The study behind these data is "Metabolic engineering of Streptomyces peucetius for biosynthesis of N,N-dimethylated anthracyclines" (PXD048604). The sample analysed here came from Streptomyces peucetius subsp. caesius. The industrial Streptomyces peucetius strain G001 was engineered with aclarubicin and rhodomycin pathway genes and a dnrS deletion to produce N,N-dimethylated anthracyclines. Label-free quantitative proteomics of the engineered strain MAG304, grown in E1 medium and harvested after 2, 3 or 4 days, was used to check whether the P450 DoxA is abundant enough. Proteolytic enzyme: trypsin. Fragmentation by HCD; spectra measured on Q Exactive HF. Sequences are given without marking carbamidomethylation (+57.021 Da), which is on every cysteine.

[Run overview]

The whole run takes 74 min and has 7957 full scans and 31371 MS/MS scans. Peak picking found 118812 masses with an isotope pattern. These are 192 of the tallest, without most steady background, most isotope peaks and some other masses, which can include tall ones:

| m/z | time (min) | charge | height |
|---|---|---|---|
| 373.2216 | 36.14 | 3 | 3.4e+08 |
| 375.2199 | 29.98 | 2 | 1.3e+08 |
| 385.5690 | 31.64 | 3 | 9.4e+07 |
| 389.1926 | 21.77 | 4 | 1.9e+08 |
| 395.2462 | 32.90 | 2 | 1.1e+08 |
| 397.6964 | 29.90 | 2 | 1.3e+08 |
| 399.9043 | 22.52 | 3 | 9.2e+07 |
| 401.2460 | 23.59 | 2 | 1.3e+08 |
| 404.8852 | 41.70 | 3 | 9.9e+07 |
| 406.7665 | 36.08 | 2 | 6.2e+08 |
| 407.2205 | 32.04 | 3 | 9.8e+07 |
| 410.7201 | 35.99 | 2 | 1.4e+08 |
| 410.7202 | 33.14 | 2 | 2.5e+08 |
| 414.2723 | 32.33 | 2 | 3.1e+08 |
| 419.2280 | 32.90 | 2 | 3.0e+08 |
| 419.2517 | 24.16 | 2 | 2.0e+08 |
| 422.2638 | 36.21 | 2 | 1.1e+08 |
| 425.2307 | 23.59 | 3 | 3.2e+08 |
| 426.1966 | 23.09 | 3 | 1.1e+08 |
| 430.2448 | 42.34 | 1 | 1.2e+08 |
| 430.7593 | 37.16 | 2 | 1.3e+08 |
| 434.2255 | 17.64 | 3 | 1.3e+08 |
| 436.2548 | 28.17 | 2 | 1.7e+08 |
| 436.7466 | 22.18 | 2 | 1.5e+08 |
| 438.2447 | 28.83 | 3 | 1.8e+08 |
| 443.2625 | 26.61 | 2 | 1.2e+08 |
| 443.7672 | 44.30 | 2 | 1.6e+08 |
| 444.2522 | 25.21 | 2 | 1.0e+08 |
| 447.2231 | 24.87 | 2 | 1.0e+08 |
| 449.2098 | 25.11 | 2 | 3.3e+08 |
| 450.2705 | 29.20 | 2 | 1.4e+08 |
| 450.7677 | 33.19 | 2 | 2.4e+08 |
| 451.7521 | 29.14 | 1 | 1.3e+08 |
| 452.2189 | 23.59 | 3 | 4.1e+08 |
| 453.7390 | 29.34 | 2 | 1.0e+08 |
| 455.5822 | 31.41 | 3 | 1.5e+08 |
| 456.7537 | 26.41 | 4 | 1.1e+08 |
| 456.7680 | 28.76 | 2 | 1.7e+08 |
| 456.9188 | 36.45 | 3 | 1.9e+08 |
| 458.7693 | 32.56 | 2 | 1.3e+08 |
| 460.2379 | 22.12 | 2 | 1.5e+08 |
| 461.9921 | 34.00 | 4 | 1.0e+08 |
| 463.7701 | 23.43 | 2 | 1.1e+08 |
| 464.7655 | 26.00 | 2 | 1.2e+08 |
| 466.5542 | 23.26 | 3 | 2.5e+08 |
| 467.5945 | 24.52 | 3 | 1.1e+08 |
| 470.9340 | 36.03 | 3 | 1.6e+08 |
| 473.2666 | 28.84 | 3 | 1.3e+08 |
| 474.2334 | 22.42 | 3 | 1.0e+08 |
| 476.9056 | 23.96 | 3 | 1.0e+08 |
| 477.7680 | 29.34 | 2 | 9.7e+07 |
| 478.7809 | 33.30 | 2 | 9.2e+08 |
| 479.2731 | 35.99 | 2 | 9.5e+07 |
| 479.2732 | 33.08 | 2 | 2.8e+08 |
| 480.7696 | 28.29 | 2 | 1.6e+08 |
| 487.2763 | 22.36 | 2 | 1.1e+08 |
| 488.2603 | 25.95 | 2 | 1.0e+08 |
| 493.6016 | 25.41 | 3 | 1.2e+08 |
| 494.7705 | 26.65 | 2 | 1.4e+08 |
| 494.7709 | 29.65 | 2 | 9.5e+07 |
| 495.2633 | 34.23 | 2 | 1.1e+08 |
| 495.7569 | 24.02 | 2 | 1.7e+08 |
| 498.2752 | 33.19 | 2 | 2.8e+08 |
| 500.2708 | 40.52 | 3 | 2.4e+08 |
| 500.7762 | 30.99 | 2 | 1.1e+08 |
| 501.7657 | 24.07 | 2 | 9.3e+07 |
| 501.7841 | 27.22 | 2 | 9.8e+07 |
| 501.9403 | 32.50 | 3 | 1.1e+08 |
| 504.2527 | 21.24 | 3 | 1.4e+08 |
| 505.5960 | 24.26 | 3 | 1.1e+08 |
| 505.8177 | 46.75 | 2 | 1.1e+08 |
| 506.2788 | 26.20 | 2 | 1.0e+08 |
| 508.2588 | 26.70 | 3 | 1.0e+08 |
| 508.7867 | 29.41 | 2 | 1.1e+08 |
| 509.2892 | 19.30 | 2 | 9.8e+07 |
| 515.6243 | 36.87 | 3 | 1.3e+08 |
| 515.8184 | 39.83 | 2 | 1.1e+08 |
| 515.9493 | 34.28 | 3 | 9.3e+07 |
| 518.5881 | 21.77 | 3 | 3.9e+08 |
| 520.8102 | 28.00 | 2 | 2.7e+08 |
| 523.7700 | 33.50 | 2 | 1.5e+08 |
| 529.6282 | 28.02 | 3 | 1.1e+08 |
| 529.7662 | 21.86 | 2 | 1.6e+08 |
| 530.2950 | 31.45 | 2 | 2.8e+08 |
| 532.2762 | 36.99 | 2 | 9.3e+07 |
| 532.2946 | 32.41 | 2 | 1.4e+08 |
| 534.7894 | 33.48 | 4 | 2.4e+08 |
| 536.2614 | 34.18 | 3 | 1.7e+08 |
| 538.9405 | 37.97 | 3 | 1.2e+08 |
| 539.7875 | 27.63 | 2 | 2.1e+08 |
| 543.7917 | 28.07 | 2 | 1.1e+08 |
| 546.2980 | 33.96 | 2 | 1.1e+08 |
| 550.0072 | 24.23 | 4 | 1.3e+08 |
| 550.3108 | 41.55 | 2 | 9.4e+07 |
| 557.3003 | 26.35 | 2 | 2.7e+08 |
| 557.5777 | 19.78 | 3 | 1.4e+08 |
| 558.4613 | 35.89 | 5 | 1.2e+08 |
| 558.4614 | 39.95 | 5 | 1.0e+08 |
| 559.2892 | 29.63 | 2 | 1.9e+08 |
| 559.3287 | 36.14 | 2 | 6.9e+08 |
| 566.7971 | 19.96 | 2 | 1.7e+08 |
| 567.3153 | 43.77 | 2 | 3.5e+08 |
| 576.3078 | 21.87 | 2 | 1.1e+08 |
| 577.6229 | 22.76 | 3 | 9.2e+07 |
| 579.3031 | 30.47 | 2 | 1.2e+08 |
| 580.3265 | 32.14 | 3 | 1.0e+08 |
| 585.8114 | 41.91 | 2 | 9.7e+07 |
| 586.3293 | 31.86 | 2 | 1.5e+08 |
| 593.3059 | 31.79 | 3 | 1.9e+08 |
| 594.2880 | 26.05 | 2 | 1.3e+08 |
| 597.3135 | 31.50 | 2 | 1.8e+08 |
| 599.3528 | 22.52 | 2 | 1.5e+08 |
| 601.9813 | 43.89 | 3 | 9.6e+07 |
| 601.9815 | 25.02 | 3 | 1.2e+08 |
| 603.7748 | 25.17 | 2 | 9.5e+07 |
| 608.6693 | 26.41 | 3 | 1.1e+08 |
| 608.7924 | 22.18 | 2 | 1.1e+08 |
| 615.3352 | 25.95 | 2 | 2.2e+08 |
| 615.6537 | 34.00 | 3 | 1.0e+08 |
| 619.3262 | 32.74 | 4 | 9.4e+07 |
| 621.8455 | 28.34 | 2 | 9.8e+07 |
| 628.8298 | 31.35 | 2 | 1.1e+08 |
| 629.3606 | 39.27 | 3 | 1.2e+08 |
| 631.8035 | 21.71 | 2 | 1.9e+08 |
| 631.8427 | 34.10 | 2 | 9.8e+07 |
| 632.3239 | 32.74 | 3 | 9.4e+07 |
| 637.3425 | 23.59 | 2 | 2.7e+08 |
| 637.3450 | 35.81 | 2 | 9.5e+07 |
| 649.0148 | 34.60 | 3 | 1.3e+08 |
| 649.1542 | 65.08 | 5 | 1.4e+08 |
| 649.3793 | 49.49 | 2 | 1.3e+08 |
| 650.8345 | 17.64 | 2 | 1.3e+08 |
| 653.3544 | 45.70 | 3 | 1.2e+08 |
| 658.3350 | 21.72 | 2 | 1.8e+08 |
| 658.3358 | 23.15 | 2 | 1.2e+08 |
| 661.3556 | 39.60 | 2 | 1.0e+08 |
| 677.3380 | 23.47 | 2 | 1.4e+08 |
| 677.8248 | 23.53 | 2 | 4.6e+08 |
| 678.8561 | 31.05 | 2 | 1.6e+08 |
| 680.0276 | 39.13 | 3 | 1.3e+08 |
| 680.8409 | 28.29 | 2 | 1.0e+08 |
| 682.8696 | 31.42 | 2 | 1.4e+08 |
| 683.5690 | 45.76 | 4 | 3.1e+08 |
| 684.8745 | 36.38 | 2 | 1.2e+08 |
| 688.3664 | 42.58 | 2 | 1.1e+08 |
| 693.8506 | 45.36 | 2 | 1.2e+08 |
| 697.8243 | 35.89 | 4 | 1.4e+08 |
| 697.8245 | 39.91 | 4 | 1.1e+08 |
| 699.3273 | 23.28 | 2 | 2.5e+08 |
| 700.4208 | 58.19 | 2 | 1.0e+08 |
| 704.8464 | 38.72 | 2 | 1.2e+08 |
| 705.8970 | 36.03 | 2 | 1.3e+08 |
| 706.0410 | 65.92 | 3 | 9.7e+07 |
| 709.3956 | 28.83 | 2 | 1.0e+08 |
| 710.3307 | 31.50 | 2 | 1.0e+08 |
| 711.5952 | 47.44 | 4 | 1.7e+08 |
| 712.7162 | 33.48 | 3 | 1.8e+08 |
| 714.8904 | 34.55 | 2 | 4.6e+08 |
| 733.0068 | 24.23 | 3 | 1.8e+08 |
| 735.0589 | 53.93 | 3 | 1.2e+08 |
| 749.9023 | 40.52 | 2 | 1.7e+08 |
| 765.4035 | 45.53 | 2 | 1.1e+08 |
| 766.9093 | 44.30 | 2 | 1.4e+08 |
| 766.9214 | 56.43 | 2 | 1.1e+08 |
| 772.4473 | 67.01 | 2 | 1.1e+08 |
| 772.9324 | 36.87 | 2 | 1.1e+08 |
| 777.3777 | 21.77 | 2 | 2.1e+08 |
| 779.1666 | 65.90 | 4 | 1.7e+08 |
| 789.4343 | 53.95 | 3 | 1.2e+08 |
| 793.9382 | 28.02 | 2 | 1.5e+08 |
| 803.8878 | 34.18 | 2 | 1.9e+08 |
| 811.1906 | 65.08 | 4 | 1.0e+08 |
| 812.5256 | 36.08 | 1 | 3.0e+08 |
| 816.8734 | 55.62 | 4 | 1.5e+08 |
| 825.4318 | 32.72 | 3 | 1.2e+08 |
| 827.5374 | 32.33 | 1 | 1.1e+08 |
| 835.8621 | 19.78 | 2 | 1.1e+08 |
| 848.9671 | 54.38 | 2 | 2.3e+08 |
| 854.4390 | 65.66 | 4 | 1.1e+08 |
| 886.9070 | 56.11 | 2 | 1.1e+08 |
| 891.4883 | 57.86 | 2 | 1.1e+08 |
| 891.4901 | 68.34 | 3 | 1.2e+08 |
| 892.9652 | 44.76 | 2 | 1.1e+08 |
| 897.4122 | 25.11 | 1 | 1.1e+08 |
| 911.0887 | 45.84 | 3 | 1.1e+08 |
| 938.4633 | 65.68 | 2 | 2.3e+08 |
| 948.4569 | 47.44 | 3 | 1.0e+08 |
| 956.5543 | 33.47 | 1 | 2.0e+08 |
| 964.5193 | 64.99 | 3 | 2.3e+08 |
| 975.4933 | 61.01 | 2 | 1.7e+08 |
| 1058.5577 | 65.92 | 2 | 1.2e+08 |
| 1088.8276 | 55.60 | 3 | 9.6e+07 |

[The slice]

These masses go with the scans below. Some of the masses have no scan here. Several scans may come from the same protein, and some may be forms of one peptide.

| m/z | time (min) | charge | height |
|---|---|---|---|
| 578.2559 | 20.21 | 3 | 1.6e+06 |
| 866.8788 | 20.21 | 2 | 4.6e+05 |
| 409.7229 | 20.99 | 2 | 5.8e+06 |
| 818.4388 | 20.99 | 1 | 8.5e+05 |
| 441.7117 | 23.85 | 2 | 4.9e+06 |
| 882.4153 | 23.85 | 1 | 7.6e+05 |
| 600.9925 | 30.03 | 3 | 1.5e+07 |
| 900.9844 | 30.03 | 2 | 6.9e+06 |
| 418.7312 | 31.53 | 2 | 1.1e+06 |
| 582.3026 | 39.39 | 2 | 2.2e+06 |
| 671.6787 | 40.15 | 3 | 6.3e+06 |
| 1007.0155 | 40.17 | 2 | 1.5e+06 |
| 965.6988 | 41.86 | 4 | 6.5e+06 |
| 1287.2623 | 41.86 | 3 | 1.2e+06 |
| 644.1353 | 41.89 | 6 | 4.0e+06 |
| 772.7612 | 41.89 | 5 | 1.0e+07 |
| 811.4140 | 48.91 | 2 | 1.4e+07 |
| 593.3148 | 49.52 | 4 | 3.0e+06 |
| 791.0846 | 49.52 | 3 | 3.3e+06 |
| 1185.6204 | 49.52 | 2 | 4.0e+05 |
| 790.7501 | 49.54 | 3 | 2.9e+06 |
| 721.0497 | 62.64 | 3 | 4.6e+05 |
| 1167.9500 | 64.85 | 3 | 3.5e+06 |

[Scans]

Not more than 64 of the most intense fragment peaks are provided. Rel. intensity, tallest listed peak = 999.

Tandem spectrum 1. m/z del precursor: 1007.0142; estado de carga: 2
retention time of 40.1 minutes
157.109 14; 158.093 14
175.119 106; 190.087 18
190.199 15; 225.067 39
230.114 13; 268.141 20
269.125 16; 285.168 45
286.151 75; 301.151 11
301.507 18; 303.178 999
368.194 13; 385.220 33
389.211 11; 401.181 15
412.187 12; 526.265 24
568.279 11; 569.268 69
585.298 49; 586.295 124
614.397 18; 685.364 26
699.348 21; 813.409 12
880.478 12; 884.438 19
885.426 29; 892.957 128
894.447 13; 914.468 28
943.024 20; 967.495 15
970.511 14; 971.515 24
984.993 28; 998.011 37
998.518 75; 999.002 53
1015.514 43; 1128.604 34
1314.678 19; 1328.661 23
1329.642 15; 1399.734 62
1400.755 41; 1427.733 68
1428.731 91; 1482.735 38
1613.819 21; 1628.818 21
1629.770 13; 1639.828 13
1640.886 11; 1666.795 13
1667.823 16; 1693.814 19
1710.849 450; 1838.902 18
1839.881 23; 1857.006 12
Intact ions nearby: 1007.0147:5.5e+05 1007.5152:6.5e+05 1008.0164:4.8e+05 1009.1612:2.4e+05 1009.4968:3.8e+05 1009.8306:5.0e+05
Call: LDRAENWITTQVPADQR
Confidence in the match: firm
Could also be: nothing close
Marked peaks: 157.109 (y(1)-18) | 158.093 (y(1)-17) | 175.119 (y(1)) | 230.114 (TQ internal) | 285.168 (y(2)-18) | 286.151 (y(2)-17) | 303.178 (y(2)) | 368.194 (b(3)-17) | 385.220 (b(3)) | 401.181 (y(3)-17) | 412.187 (PADQ internal) | 568.279 (b(5)-17) | 569.268 (y(5)-17) | 585.298 (b(5)) | 586.295 (y(5)) | 685.364 (y(6)) | 699.348 (b(6)) | 884.438 (y(15)-17(2+)) | 885.426 (b(7)) | 892.957 (y(15)(2+)) | 914.468 (y(8)) | 970.511 (a(8)) | 998.011 (p-18(2+)) | 998.518 (b(8)) | 1015.514 (y(9)) | 1128.604 (y(10)) | 1314.678 (y(11)) | 1328.661 (b(11)) | 1399.734 (a(12)) | 1427.733 (b(12)) | 1428.731 (y(12)) | 1628.818 (y(14)) | 1693.814 (b(15)-17) | 1710.849 (b(15)) | 1838.902 (b(16))

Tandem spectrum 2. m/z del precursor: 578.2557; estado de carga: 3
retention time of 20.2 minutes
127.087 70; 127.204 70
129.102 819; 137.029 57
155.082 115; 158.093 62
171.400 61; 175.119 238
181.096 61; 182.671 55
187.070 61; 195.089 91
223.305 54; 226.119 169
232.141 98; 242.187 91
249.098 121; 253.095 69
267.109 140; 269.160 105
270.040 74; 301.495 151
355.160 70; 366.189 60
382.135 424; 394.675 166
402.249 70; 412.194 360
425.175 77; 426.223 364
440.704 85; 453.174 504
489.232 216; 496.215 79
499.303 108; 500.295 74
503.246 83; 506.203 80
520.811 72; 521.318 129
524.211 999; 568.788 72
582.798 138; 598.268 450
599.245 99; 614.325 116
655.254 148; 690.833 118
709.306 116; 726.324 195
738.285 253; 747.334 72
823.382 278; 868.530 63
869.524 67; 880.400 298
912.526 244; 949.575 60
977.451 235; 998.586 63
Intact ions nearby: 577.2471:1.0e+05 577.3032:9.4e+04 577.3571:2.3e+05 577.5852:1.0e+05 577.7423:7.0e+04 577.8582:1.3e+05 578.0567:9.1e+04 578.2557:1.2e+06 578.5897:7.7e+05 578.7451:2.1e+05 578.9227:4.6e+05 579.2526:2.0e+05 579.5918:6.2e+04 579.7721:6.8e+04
Call: (ac)-SHDAAMTPGPQGDGHGR
Confidence in the match: firm
Could also be: nothing close
Marked peaks: 127.087 (PG-28 internal) | 155.082 (PG internal) | 158.093 (y(1)-17) | 175.119 (y(1)) | 187.070 (DA internal) | 195.089 (GH internal) | 226.119 (PQ internal) | 232.141 (y(2)) | 249.098 (b(2)-18) | 253.095 (HD internal) | 267.109 (b(2)) | 382.135 (b(3)) | 412.194 (y(8)(2+)) | 425.175 (a(4)) | 426.223 (y(4)) | 440.704 (y(9)(2+)) | 453.174 (b(4)) | 489.232 (y(10)(2+)) | 496.215 (a(5)) | 506.203 (b(5)-18) | 524.211 (b(5)) | 598.268 (y(6)) | 655.254 (b(6)) | 709.306 (y(7)-17) | 726.324 (y(7)) | 738.285 (b(7)-18) | 823.382 (y(8)) | 880.400 (y(9)) | 977.451 (y(10))

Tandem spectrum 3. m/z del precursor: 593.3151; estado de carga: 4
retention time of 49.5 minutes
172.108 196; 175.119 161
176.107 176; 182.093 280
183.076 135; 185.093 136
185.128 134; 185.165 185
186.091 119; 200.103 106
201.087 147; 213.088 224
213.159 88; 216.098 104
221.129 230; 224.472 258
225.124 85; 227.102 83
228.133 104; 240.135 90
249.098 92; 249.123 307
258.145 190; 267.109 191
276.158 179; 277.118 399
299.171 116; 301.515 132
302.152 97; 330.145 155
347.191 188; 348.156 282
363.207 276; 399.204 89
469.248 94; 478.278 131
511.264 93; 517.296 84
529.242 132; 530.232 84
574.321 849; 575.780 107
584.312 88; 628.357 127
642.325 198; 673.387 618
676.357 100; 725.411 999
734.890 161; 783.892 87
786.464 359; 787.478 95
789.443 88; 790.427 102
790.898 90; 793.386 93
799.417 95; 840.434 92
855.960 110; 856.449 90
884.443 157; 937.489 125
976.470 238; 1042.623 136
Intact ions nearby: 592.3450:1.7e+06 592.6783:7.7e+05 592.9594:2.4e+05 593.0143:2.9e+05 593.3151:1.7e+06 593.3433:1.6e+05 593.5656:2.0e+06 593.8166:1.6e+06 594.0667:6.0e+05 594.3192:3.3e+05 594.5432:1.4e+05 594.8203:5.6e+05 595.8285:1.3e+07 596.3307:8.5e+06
Call: QAFEALLEHESGGSKLVGGLAEK
Confidence in the match: good
Could also be: nothing close
Marked peaks: 172.108 (a(2)) | 182.093 (b(2)-18) | 183.076 (b(2)-17) | 185.128 (AL internal) | 185.165 (LV-28 internal) | 200.103 (b(2)) | 201.087 (EA internal) | 213.159 (LV internal) | 228.133 (GGL internal) | 249.098 (EH-18 internal) | 249.123 (FE-28 internal) | 258.145 (y(2)-18) | 267.109 (EH internal) | 276.158 (y(2)) | 277.118 (FE internal) | 299.171 (GGLA internal) | 330.145 (b(3)-17) | 347.191 (y(3)) | 348.156 (AFE internal) | 511.264 (b(9)-18(2+)) | 517.296 (y(5)) | 529.242 (b(5)-18) | 530.232 (b(5)-17) | 574.321 (y(6)) | 575.780 (b(10)-18(2+)) | 642.325 (b(6)-18) | 673.387 (y(7)) | 734.890 (y(15)(2+)) | 783.892 (b(15)-18(2+)) | 786.464 (y(8)) | 790.898 (y(16)-17(2+)) | 799.417 (y(16)(2+)) | 840.434 (b(16)-18(2+)) | 855.960 (y(17)(2+)) | 884.443 (b(8)-18)

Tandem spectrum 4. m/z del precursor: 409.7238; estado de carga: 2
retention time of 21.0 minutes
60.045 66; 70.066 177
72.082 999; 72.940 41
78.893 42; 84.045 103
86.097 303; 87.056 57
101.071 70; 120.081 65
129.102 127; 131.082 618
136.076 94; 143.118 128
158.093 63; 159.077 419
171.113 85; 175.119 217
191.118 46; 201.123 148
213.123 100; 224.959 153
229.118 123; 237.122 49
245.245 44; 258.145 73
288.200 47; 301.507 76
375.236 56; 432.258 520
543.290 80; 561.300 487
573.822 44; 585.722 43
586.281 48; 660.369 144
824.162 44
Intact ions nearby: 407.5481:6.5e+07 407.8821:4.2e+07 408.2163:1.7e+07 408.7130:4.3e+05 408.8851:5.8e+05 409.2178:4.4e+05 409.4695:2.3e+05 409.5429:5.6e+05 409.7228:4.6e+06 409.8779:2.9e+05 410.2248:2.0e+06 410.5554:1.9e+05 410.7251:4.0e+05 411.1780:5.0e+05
Call: SAVEGSLR
Confidence in the match: firm
Could also be: nothing close
Marked peaks: 60.045 (a(1)) | 72.082 (immonium V) | 84.045 (immonium E-18) | 86.097 (immonium L/I) | 131.082 (a(2)) | 143.118 (AV-28 internal) | 158.093 (y(1)-17) | 159.077 (b(2)) | 171.113 (AV internal) | 175.119 (y(1)) | 201.123 (SL internal) | 229.118 (VE internal) | 258.145 (b(3)) | 288.200 (y(2)) | 375.236 (y(3)) | 432.258 (y(4)) | 543.290 (y(5)-18) | 561.300 (y(5)) | 660.369 (y(6))

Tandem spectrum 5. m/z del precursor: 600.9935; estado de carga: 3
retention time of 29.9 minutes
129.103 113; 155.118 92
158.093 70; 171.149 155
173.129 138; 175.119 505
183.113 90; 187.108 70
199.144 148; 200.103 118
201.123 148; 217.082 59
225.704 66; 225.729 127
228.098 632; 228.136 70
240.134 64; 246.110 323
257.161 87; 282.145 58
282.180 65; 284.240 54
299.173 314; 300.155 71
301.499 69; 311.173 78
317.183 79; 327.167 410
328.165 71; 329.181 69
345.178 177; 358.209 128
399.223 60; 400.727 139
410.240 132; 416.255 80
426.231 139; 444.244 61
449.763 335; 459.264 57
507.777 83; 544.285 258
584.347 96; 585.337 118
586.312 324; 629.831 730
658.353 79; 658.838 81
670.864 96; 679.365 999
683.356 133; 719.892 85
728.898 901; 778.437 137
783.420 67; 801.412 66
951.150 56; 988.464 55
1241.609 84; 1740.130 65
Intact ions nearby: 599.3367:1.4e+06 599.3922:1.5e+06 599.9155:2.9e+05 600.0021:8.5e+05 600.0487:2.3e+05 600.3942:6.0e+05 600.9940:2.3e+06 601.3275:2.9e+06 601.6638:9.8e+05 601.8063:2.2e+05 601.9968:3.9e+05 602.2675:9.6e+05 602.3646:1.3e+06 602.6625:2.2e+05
Call: SGTVVVSGTDVVRPSGQR
Confidence in the match: good
Could also be: nothing close
Marked peaks: 158.093 (y(1)-17) | 171.149 (VV-28 internal) | 173.129 (TV-28 internal) | 175.119 (y(1)) | 183.113 (TV-18 internal) | 187.108 (VS internal) | 199.144 (VV internal) | 201.123 (TV internal) | 217.082 (TD internal) | 228.098 (b(3)-18) | 246.110 (b(3)) | 317.183 (a(4)) | 327.167 (b(4)-18) | 345.178 (b(4)) | 426.231 (b(5)-18) | 444.244 (b(5)) | 449.763 (y(8)(2+)) | 544.285 (y(5)) | 586.312 (y(11)(2+)) | 629.831 (y(12)(2+)) | 679.365 (y(13)(2+)) | 683.356 (y(6)-17) | 719.892 (y(14)-18(2+)) | 728.898 (y(14)(2+)) | 778.437 (y(15)(2+))

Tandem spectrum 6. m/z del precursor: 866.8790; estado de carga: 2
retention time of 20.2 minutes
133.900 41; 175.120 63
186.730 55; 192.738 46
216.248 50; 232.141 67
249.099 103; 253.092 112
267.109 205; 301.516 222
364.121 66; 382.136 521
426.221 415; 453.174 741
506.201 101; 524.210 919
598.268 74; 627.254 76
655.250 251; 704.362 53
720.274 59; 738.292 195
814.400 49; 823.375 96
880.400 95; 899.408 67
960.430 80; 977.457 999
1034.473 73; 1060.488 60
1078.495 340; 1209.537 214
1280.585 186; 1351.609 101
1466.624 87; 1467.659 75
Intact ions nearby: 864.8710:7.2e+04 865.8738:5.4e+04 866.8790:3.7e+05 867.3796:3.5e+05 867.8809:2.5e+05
Same neutral mass as scan 2, in a different charge state and at about the same time. Recurring here: that scan's b(6), y(1), y(2), y(4), y(6), y(8), y(9) and y(10).
Call: (ac)-SHDAAMTPGPQGDGHGR
Confidence in the match: firm
Could also be: nothing close
Marked peaks: 175.120 (y(1)) | 232.141 (y(2)) | 249.099 (b(2)-18) | 253.092 (HD internal) | 267.109 (b(2)) | 364.121 (b(3)-18) | 382.136 (b(3)) | 426.221 (y(4)) | 453.174 (b(4)) | 506.201 (b(5)-18) | 524.210 (b(5)) | 598.268 (y(6)) | 627.254 (a(6)) | 655.250 (b(6)) | 738.292 (b(7)-18) | 823.375 (y(8)) | 880.400 (y(9)) | 960.430 (y(10)-17) | 977.457 (y(10)) | 1060.488 (y(11)-18) | 1078.495 (y(11)) | 1209.537 (y(12)) | 1280.585 (y(13)) | 1351.609 (y(14)) | 1466.624 (y(15))

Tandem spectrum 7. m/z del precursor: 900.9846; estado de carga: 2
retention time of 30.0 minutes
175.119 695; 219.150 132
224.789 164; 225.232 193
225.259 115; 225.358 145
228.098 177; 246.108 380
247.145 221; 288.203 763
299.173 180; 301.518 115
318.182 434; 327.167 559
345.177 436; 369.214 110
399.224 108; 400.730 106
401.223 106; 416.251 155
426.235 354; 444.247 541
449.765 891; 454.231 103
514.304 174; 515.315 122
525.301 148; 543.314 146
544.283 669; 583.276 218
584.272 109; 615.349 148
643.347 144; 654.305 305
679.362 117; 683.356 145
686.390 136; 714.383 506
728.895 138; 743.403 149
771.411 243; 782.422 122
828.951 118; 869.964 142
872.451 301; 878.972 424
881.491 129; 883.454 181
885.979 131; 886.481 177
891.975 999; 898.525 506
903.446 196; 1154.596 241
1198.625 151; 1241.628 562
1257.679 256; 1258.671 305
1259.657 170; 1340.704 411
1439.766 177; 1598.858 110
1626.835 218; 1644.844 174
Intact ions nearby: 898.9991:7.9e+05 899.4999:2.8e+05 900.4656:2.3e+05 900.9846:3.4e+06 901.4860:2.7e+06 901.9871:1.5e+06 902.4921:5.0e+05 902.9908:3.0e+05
Same neutral mass as scan 5, at another charge and at about the same time. The peaks in common include that scan's b(3), b(4), b(5), y(1), y(5), y(13)(2+) and y(14)(2+).
Call: SGTVVVSGTDVVRPSGQR
Confidence in the match: good
Could also be: nothing close
Marked peaks: 175.119 (y(1)) | 228.098 (b(3)-18) | 246.108 (b(3)) | 327.167 (b(4)-18) | 345.177 (b(4)) | 416.251 (a(5)) | 426.235 (b(5)-18) | 444.247 (b(5)) | 515.315 (a(6)) | 525.301 (b(6)-18) | 543.314 (b(6)) | 544.283 (y(5)) | 679.362 (y(13)(2+)) | 683.356 (y(6)-17) | 728.895 (y(14)(2+)) | 782.422 (y(7)-17) | 828.951 (y(16)(2+)) | 881.491 (y(8)-17) | 891.975 (p-18(2+)) | 898.525 (y(8)) | 903.446 (b(10)) | 1154.596 (y(11)-17) | 1241.628 (y(12)-17) | 1257.679 (b(13)) | 1340.704 (y(13)-17) | 1439.766 (y(14)-17) | 1598.858 (a(17)) | 1626.835 (b(17))

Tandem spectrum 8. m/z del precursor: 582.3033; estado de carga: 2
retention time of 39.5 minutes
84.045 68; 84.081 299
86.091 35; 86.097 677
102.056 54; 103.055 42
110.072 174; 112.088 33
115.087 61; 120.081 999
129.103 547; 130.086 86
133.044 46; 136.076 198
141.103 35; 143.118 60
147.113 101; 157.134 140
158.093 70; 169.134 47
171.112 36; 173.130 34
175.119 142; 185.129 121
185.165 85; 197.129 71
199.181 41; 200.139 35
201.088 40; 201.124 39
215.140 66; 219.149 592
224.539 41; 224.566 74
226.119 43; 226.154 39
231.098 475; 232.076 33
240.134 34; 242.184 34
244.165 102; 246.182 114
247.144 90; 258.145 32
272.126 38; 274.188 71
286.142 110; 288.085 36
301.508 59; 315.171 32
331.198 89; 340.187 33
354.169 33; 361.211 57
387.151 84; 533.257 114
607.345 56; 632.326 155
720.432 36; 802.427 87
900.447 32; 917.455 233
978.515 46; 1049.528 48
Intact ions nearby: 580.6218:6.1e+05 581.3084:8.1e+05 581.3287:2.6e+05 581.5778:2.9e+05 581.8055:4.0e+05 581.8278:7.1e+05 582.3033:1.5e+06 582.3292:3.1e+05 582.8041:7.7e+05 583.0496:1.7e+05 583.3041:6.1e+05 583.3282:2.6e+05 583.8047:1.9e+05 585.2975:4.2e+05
Call: FVDGIVGDDVK
Confidence in the match: firm
Could also be: nothing close
Marked peaks: 84.081 (immonium K-17) | 86.097 (immonium L/I) | 120.081 (immonium F) | 129.103 (y(1)-18) | 130.086 (y(1)-17) | 143.118 (GI-28 internal) | 147.113 (y(1)) | 171.112 (GI internal) | 219.149 (a(2)) | 246.182 (y(2)) | 247.144 (b(2)) | 272.126 (VDG internal) | 286.142 (DGI internal) | 288.085 (GDD internal) | 361.211 (y(3)) | 387.151 (VGDD internal) | 533.257 (y(5)) | 632.326 (y(6)) | 802.427 (y(8)) | 917.455 (y(9))

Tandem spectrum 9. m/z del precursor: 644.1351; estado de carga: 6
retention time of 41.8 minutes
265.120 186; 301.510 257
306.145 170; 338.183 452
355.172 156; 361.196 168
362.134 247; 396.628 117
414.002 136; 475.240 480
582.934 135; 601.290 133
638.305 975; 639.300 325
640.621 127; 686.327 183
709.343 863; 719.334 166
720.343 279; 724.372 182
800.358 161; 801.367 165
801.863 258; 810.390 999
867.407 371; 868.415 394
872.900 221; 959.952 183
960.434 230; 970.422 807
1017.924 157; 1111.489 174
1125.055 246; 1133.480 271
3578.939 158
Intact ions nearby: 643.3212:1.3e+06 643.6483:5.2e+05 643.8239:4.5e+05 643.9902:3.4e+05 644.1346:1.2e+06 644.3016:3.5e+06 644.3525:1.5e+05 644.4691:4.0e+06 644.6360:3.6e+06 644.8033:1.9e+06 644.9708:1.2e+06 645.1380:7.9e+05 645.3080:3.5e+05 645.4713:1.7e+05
Call: DTYTGTLHTLHGSTIEVDGDRAGVETYCTAYHYR
Confidence in the match: tentative
Could also be: nothing close
Marked peaks: 265.120 (TY internal) | 338.183 (y(2)) | 355.172 (y(5)(2+)) | 362.134 (b(3)-18) | 475.240 (y(3)) | 582.934 (y(14)(3+)) | 638.305 (y(4)) | 709.343 (y(5)) | 810.390 (y(6)) | 970.422 (y(7)) | 1133.480 (y(8))

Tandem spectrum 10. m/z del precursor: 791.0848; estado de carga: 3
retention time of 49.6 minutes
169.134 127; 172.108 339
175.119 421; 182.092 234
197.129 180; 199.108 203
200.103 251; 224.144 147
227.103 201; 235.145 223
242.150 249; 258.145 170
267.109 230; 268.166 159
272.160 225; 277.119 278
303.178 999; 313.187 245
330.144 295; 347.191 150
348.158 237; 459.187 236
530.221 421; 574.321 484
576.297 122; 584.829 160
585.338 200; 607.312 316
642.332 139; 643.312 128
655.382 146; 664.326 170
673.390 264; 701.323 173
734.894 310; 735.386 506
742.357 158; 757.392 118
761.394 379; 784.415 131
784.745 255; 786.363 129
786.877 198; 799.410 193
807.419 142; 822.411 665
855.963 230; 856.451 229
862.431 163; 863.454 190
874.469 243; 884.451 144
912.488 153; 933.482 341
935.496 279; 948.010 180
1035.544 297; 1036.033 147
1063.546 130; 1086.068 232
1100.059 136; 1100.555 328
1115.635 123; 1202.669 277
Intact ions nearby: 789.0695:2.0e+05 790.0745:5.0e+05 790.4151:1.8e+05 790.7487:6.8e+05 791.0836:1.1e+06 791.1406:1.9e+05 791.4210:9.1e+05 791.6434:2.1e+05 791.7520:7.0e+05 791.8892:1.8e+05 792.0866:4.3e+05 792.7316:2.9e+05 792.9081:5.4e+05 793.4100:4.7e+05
Call: QAFEALLEHESGGSKLVGGLAEK selected as M+1
Confidence in the match: firm
Could also be: nothing close
Marked peaks: 172.108 (a(2)) | 182.092 (b(2)-18) | 200.103 (b(2)) | 242.150 (GLA internal) | 258.145 (y(2)-18) | 330.144 (b(3)-17) | 347.191 (y(3)) | 459.187 (b(4)-17) | 530.221 (b(5)-17) | 574.321 (y(6)) | 642.332 (b(6)-18) | 643.312 (b(6)-17) | 655.382 (y(7)-18) | 673.390 (y(7)) | 734.894 (y(15)(2+)) | 784.745 (p-18(3+)) | 799.410 (y(16)(2+)) | 855.963 (y(17)(2+)) | 884.451 (b(8)-18) | 912.488 (y(18)(2+)) | 948.010 (y(19)(2+)) | 1086.068 (y(21)(2+)) | 1115.635 (y(12)) | 1202.669 (y(13))

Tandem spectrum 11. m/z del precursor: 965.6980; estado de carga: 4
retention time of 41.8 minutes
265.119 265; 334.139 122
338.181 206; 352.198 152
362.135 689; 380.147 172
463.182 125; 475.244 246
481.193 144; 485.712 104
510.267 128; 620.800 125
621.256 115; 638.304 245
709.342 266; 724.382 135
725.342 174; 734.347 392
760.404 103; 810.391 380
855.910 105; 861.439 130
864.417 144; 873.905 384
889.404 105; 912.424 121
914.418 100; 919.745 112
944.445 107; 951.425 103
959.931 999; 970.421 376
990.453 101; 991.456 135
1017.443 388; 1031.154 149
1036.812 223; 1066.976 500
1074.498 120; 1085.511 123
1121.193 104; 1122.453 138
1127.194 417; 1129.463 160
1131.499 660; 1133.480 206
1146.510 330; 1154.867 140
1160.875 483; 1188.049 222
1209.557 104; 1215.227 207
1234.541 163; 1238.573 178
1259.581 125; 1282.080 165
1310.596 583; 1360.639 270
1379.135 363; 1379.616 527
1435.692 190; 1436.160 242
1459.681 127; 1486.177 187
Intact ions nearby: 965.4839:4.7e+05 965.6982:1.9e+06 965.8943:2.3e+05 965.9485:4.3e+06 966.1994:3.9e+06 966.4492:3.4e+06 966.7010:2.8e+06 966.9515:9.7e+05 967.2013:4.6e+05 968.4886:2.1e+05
Call: DTYTGTLHTLHGSTIEVDGDRAGVETYCTAYHYR
Confidence in the match: firm
Could also be: nothing close
Marked peaks: 265.119 (TY internal) | 338.181 (y(2)) | 352.198 (TLH internal) | 362.135 (b(3)-18) | 380.147 (b(3)) | 463.182 (b(4)-18) | 475.244 (y(3)) | 481.193 (b(4)) | 485.712 (y(7)(2+)) | 620.800 (b(11)(2+)) | 621.256 (b(6)-18) | 638.304 (y(4)) | 709.342 (y(5)) | 734.347 (b(7)-18) | 810.391 (y(6)) | 864.417 (b(16)(2+)) | 873.905 (y(14)(2+)) | 889.404 (b(8)) | 919.745 (y(24)(3+)) | 951.425 (y(16)-17(2+)) | 959.931 (y(16)(2+)) | 970.421 (y(7)) | 990.453 (b(9)) | 1017.443 (y(17)(2+)) | 1036.812 (y(27)(3+)) | 1066.976 (y(18)(2+)) | 1074.498 (y(28)(3+)) | 1085.511 (b(10)-18) | 1127.194 (y(30)(3+)) | 1131.499 (y(19)(2+)) | 1133.480 (y(8)) | 1160.875 (y(31)(3+)) | 1188.049 (y(20)(2+)) | 1215.227 (y(32)(3+)) | 1234.541 (y(9)) | 1238.573 (y(21)(2+)) | 1282.080 (y(22)(2+)) | 1310.596 (y(23)(2+)) | 1379.135 (y(24)(2+)) | 1486.177 (y(26)(2+))

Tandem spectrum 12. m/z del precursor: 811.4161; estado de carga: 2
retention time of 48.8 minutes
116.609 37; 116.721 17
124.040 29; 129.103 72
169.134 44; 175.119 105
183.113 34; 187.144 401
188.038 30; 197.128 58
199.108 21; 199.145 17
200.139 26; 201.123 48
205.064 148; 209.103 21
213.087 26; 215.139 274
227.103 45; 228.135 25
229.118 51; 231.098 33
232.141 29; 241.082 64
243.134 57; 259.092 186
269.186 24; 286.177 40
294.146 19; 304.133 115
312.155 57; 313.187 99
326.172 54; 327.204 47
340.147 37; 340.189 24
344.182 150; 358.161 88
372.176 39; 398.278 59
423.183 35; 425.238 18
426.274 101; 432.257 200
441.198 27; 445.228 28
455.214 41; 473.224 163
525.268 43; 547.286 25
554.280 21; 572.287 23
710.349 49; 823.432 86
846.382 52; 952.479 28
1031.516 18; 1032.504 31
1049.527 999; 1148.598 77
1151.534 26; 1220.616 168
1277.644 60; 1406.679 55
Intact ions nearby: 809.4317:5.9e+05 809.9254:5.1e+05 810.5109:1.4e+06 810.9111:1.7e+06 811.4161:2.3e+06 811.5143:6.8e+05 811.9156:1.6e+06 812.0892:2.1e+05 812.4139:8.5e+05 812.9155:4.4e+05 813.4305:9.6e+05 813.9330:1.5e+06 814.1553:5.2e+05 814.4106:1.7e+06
Call: not identified

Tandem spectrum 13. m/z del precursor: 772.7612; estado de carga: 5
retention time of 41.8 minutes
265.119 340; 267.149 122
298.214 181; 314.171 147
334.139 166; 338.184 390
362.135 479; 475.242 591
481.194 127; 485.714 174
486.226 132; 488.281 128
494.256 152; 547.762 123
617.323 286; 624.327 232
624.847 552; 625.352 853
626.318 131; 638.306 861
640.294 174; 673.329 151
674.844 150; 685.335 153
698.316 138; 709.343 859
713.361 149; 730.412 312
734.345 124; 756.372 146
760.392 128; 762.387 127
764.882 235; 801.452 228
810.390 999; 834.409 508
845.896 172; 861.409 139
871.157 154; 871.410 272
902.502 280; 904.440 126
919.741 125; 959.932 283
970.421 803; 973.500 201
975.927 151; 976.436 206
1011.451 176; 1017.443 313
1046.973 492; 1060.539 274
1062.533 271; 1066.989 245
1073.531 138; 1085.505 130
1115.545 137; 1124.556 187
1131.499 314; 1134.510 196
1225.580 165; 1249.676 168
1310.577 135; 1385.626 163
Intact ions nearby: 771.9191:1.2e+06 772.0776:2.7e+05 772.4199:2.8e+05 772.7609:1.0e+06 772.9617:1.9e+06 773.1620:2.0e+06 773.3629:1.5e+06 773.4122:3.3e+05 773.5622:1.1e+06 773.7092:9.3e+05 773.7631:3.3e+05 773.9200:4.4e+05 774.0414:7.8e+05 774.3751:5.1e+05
The same neutral mass as scan 11, in a different charge state and at about the same time. The peaks in common include scan 11's y(4), y(5), y(6), y(7), y(7)(2+), y(16)(2+), y(17)(2+) and y(19)(2+).
Call: DTYTGTLHTLHGSTIEVDGDRAGVETYCTAYHYR
Confidence in the match: good
Could also be: nothing close
Marked peaks: 265.119 (TY internal) | 338.184 (y(2)) | 362.135 (b(3)-18) | 475.242 (y(3)) | 481.194 (b(4)) | 485.714 (y(7)(2+)) | 638.306 (y(4)) | 640.294 (y(16)(3+)) | 709.343 (y(5)) | 810.390 (y(6)) | 959.932 (y(16)(2+)) | 970.421 (y(7)) | 1017.443 (y(17)(2+)) | 1131.499 (y(19)(2+))

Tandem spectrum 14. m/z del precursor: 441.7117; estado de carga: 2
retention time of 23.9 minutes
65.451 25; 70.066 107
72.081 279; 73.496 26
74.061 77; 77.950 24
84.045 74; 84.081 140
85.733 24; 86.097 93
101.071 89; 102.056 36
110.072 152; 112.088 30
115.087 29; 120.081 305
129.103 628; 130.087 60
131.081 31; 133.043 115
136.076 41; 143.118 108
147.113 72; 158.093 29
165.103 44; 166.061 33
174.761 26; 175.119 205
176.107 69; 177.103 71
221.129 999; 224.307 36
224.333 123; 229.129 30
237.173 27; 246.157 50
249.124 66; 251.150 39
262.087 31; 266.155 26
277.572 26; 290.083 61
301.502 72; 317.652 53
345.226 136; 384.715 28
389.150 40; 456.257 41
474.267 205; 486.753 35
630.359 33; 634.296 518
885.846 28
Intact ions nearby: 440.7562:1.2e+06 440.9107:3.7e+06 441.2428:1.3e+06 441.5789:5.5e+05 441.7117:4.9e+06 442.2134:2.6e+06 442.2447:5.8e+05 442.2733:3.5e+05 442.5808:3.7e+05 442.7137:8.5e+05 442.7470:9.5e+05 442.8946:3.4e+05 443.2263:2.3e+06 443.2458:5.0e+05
Call: TFCEVAR
Confidence in the match: firm
Could also be: nothing close
Marked peaks: 72.081 (immonium V) | 74.061 (a(1)) | 84.045 (immonium E-18) | 102.056 (immonium E) | 112.088 (immonium R-17) | 120.081 (immonium F) | 133.043 (immonium C(cam)) | 158.093 (y(1)-17) | 175.119 (y(1)) | 221.129 (a(2)) | 229.129 (y(2)-17) | 246.157 (y(2)) | 249.124 (b(2)) | 262.087 (CE-28 internal) | 290.083 (CE internal) | 317.652 (y(5)(2+)) | 345.226 (y(3)) | 389.150 (CEV internal) | 456.257 (y(4)-18) | 474.267 (y(4)) | 634.296 (y(5))

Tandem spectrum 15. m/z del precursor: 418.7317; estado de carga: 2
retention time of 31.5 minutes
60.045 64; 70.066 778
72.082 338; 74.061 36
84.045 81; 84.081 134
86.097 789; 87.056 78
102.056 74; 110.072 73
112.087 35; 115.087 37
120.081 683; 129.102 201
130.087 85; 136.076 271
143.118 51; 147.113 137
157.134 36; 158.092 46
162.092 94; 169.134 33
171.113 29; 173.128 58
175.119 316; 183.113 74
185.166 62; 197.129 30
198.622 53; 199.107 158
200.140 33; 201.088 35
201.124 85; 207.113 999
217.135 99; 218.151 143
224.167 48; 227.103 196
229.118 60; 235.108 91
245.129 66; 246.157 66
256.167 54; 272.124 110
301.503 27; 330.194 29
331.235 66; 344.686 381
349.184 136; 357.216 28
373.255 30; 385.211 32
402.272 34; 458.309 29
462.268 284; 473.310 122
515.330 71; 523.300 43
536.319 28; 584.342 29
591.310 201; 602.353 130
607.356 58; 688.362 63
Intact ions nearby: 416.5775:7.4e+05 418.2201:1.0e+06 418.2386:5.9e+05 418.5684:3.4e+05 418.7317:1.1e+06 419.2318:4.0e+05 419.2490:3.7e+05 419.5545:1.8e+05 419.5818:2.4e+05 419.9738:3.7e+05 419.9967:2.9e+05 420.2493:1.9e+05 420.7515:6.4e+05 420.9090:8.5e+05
Call: SFEAALAK
Confidence in the match: firm
Could also be: nothing close
Marked peaks: 60.045 (a(1)) | 84.045 (immonium E-18) | 84.081 (immonium K-17) | 86.097 (immonium L/I) | 102.056 (immonium E) | 120.081 (immonium F) | 129.102 (y(1)-18) | 130.087 (y(1)-17) | 147.113 (y(1)) | 200.140 (y(2)-18) | 201.124 (y(2)-17) | 207.113 (a(2)) | 218.151 (y(2)) | 235.108 (b(2)) | 256.167 (AAL internal) | 272.124 (EAA internal) | 331.235 (y(3)) | 385.211 (EAAL internal) | 402.272 (y(4)) | 473.310 (y(5)) | 584.342 (y(6)-18) | 602.353 (y(6))

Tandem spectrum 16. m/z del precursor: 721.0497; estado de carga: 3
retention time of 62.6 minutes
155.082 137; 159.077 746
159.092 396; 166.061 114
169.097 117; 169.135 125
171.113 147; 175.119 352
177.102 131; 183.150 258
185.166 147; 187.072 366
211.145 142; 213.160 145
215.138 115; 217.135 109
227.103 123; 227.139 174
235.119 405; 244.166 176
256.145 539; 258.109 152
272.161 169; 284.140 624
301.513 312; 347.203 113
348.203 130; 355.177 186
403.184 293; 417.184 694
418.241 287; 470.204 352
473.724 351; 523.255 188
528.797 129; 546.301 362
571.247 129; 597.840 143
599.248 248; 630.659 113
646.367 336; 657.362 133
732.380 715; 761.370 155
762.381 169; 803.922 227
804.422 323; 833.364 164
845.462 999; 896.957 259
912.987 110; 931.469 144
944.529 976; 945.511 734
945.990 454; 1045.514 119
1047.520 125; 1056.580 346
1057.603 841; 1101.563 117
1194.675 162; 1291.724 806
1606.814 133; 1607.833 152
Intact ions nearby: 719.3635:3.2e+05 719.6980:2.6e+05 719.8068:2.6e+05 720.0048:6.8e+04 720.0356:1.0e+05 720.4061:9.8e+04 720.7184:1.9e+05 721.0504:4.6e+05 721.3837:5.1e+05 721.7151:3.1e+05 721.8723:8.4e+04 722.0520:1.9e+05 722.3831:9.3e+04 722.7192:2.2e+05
Call: SALPWADEPHLVLWQAATR
Confidence in the match: firm
Could also be: nothing close
Marked peaks: 159.077 (b(2)) | 159.092 (immonium W) | 175.119 (y(1)) | 183.150 (LP-28 internal) | 185.166 (LV-28 internal) | 187.072 (AD internal) | 211.145 (LP internal) | 213.160 (LV internal) | 227.103 (EP internal) | 235.119 (PH internal) | 244.166 (a(3)) | 256.145 (PW-28 internal) | 272.161 (b(3)) | 284.140 (PW internal) | 347.203 (y(3)) | 348.203 (PHL internal) | 355.177 (PWA internal) | 418.241 (y(4)) | 470.204 (PWAD internal) | 546.301 (y(5)) | 597.840 (y(10)(2+)) | 599.248 (PWADE internal) | 630.659 (y(16)(3+)) | 646.367 (y(11)(2+)) | 732.380 (y(6)) | 803.922 (y(14)(2+)) | 804.422 (y(14)(2+) isotope) | 845.462 (y(7)) | 896.957 (y(15)(2+)) | 944.529 (y(8)) | 1194.675 (y(10)) | 1291.724 (y(11))

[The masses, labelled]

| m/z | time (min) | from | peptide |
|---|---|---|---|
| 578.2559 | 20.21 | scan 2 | (ac)-SHDAAMTPGPQGDGHGR |
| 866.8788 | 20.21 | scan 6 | (ac)-SHDAAMTPGPQGDGHGR |
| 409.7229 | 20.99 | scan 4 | SAVEGSLR |
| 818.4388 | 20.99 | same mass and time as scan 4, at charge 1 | SAVEGSLR |
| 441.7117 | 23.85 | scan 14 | TFCEVAR |
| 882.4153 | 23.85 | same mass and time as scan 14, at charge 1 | TFCEVAR |
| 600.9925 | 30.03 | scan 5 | SGTVVVSGTDVVRPSGQR |
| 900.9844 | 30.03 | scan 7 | SGTVVVSGTDVVRPSGQR |
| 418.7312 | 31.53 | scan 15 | SFEAALAK |
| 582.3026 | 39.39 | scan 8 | FVDGIVGDDVK |
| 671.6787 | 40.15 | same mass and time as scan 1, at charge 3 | LDRAENWITTQVPADQR |
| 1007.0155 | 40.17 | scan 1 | LDRAENWITTQVPADQR |
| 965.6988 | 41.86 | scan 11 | DTYTGTLHTLHGSTIEVDGDRAGVETYCTAYHYR |
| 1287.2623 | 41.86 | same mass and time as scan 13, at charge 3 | DTYTGTLHTLHGSTIEVDGDRAGVETYCTAYHYR |
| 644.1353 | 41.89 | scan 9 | DTYTGTLHTLHGSTIEVDGDRAGVETYCTAYHYR (uncertain) |
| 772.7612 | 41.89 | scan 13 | DTYTGTLHTLHGSTIEVDGDRAGVETYCTAYHYR |
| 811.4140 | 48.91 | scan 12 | not assigned |
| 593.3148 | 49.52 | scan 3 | QAFEALLEHESGGSKLVGGLAEK |
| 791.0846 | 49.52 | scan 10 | QAFEALLEHESGGSKLVGGLAEK selected as M+1 |
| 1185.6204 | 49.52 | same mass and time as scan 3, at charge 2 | QAFEALLEHESGGSKLVGGLAEK |
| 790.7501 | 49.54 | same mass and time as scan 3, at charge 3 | QAFEALLEHESGGSKLVGGLAEK |
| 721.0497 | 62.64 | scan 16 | SALPWADEPHLVLWQAATR |
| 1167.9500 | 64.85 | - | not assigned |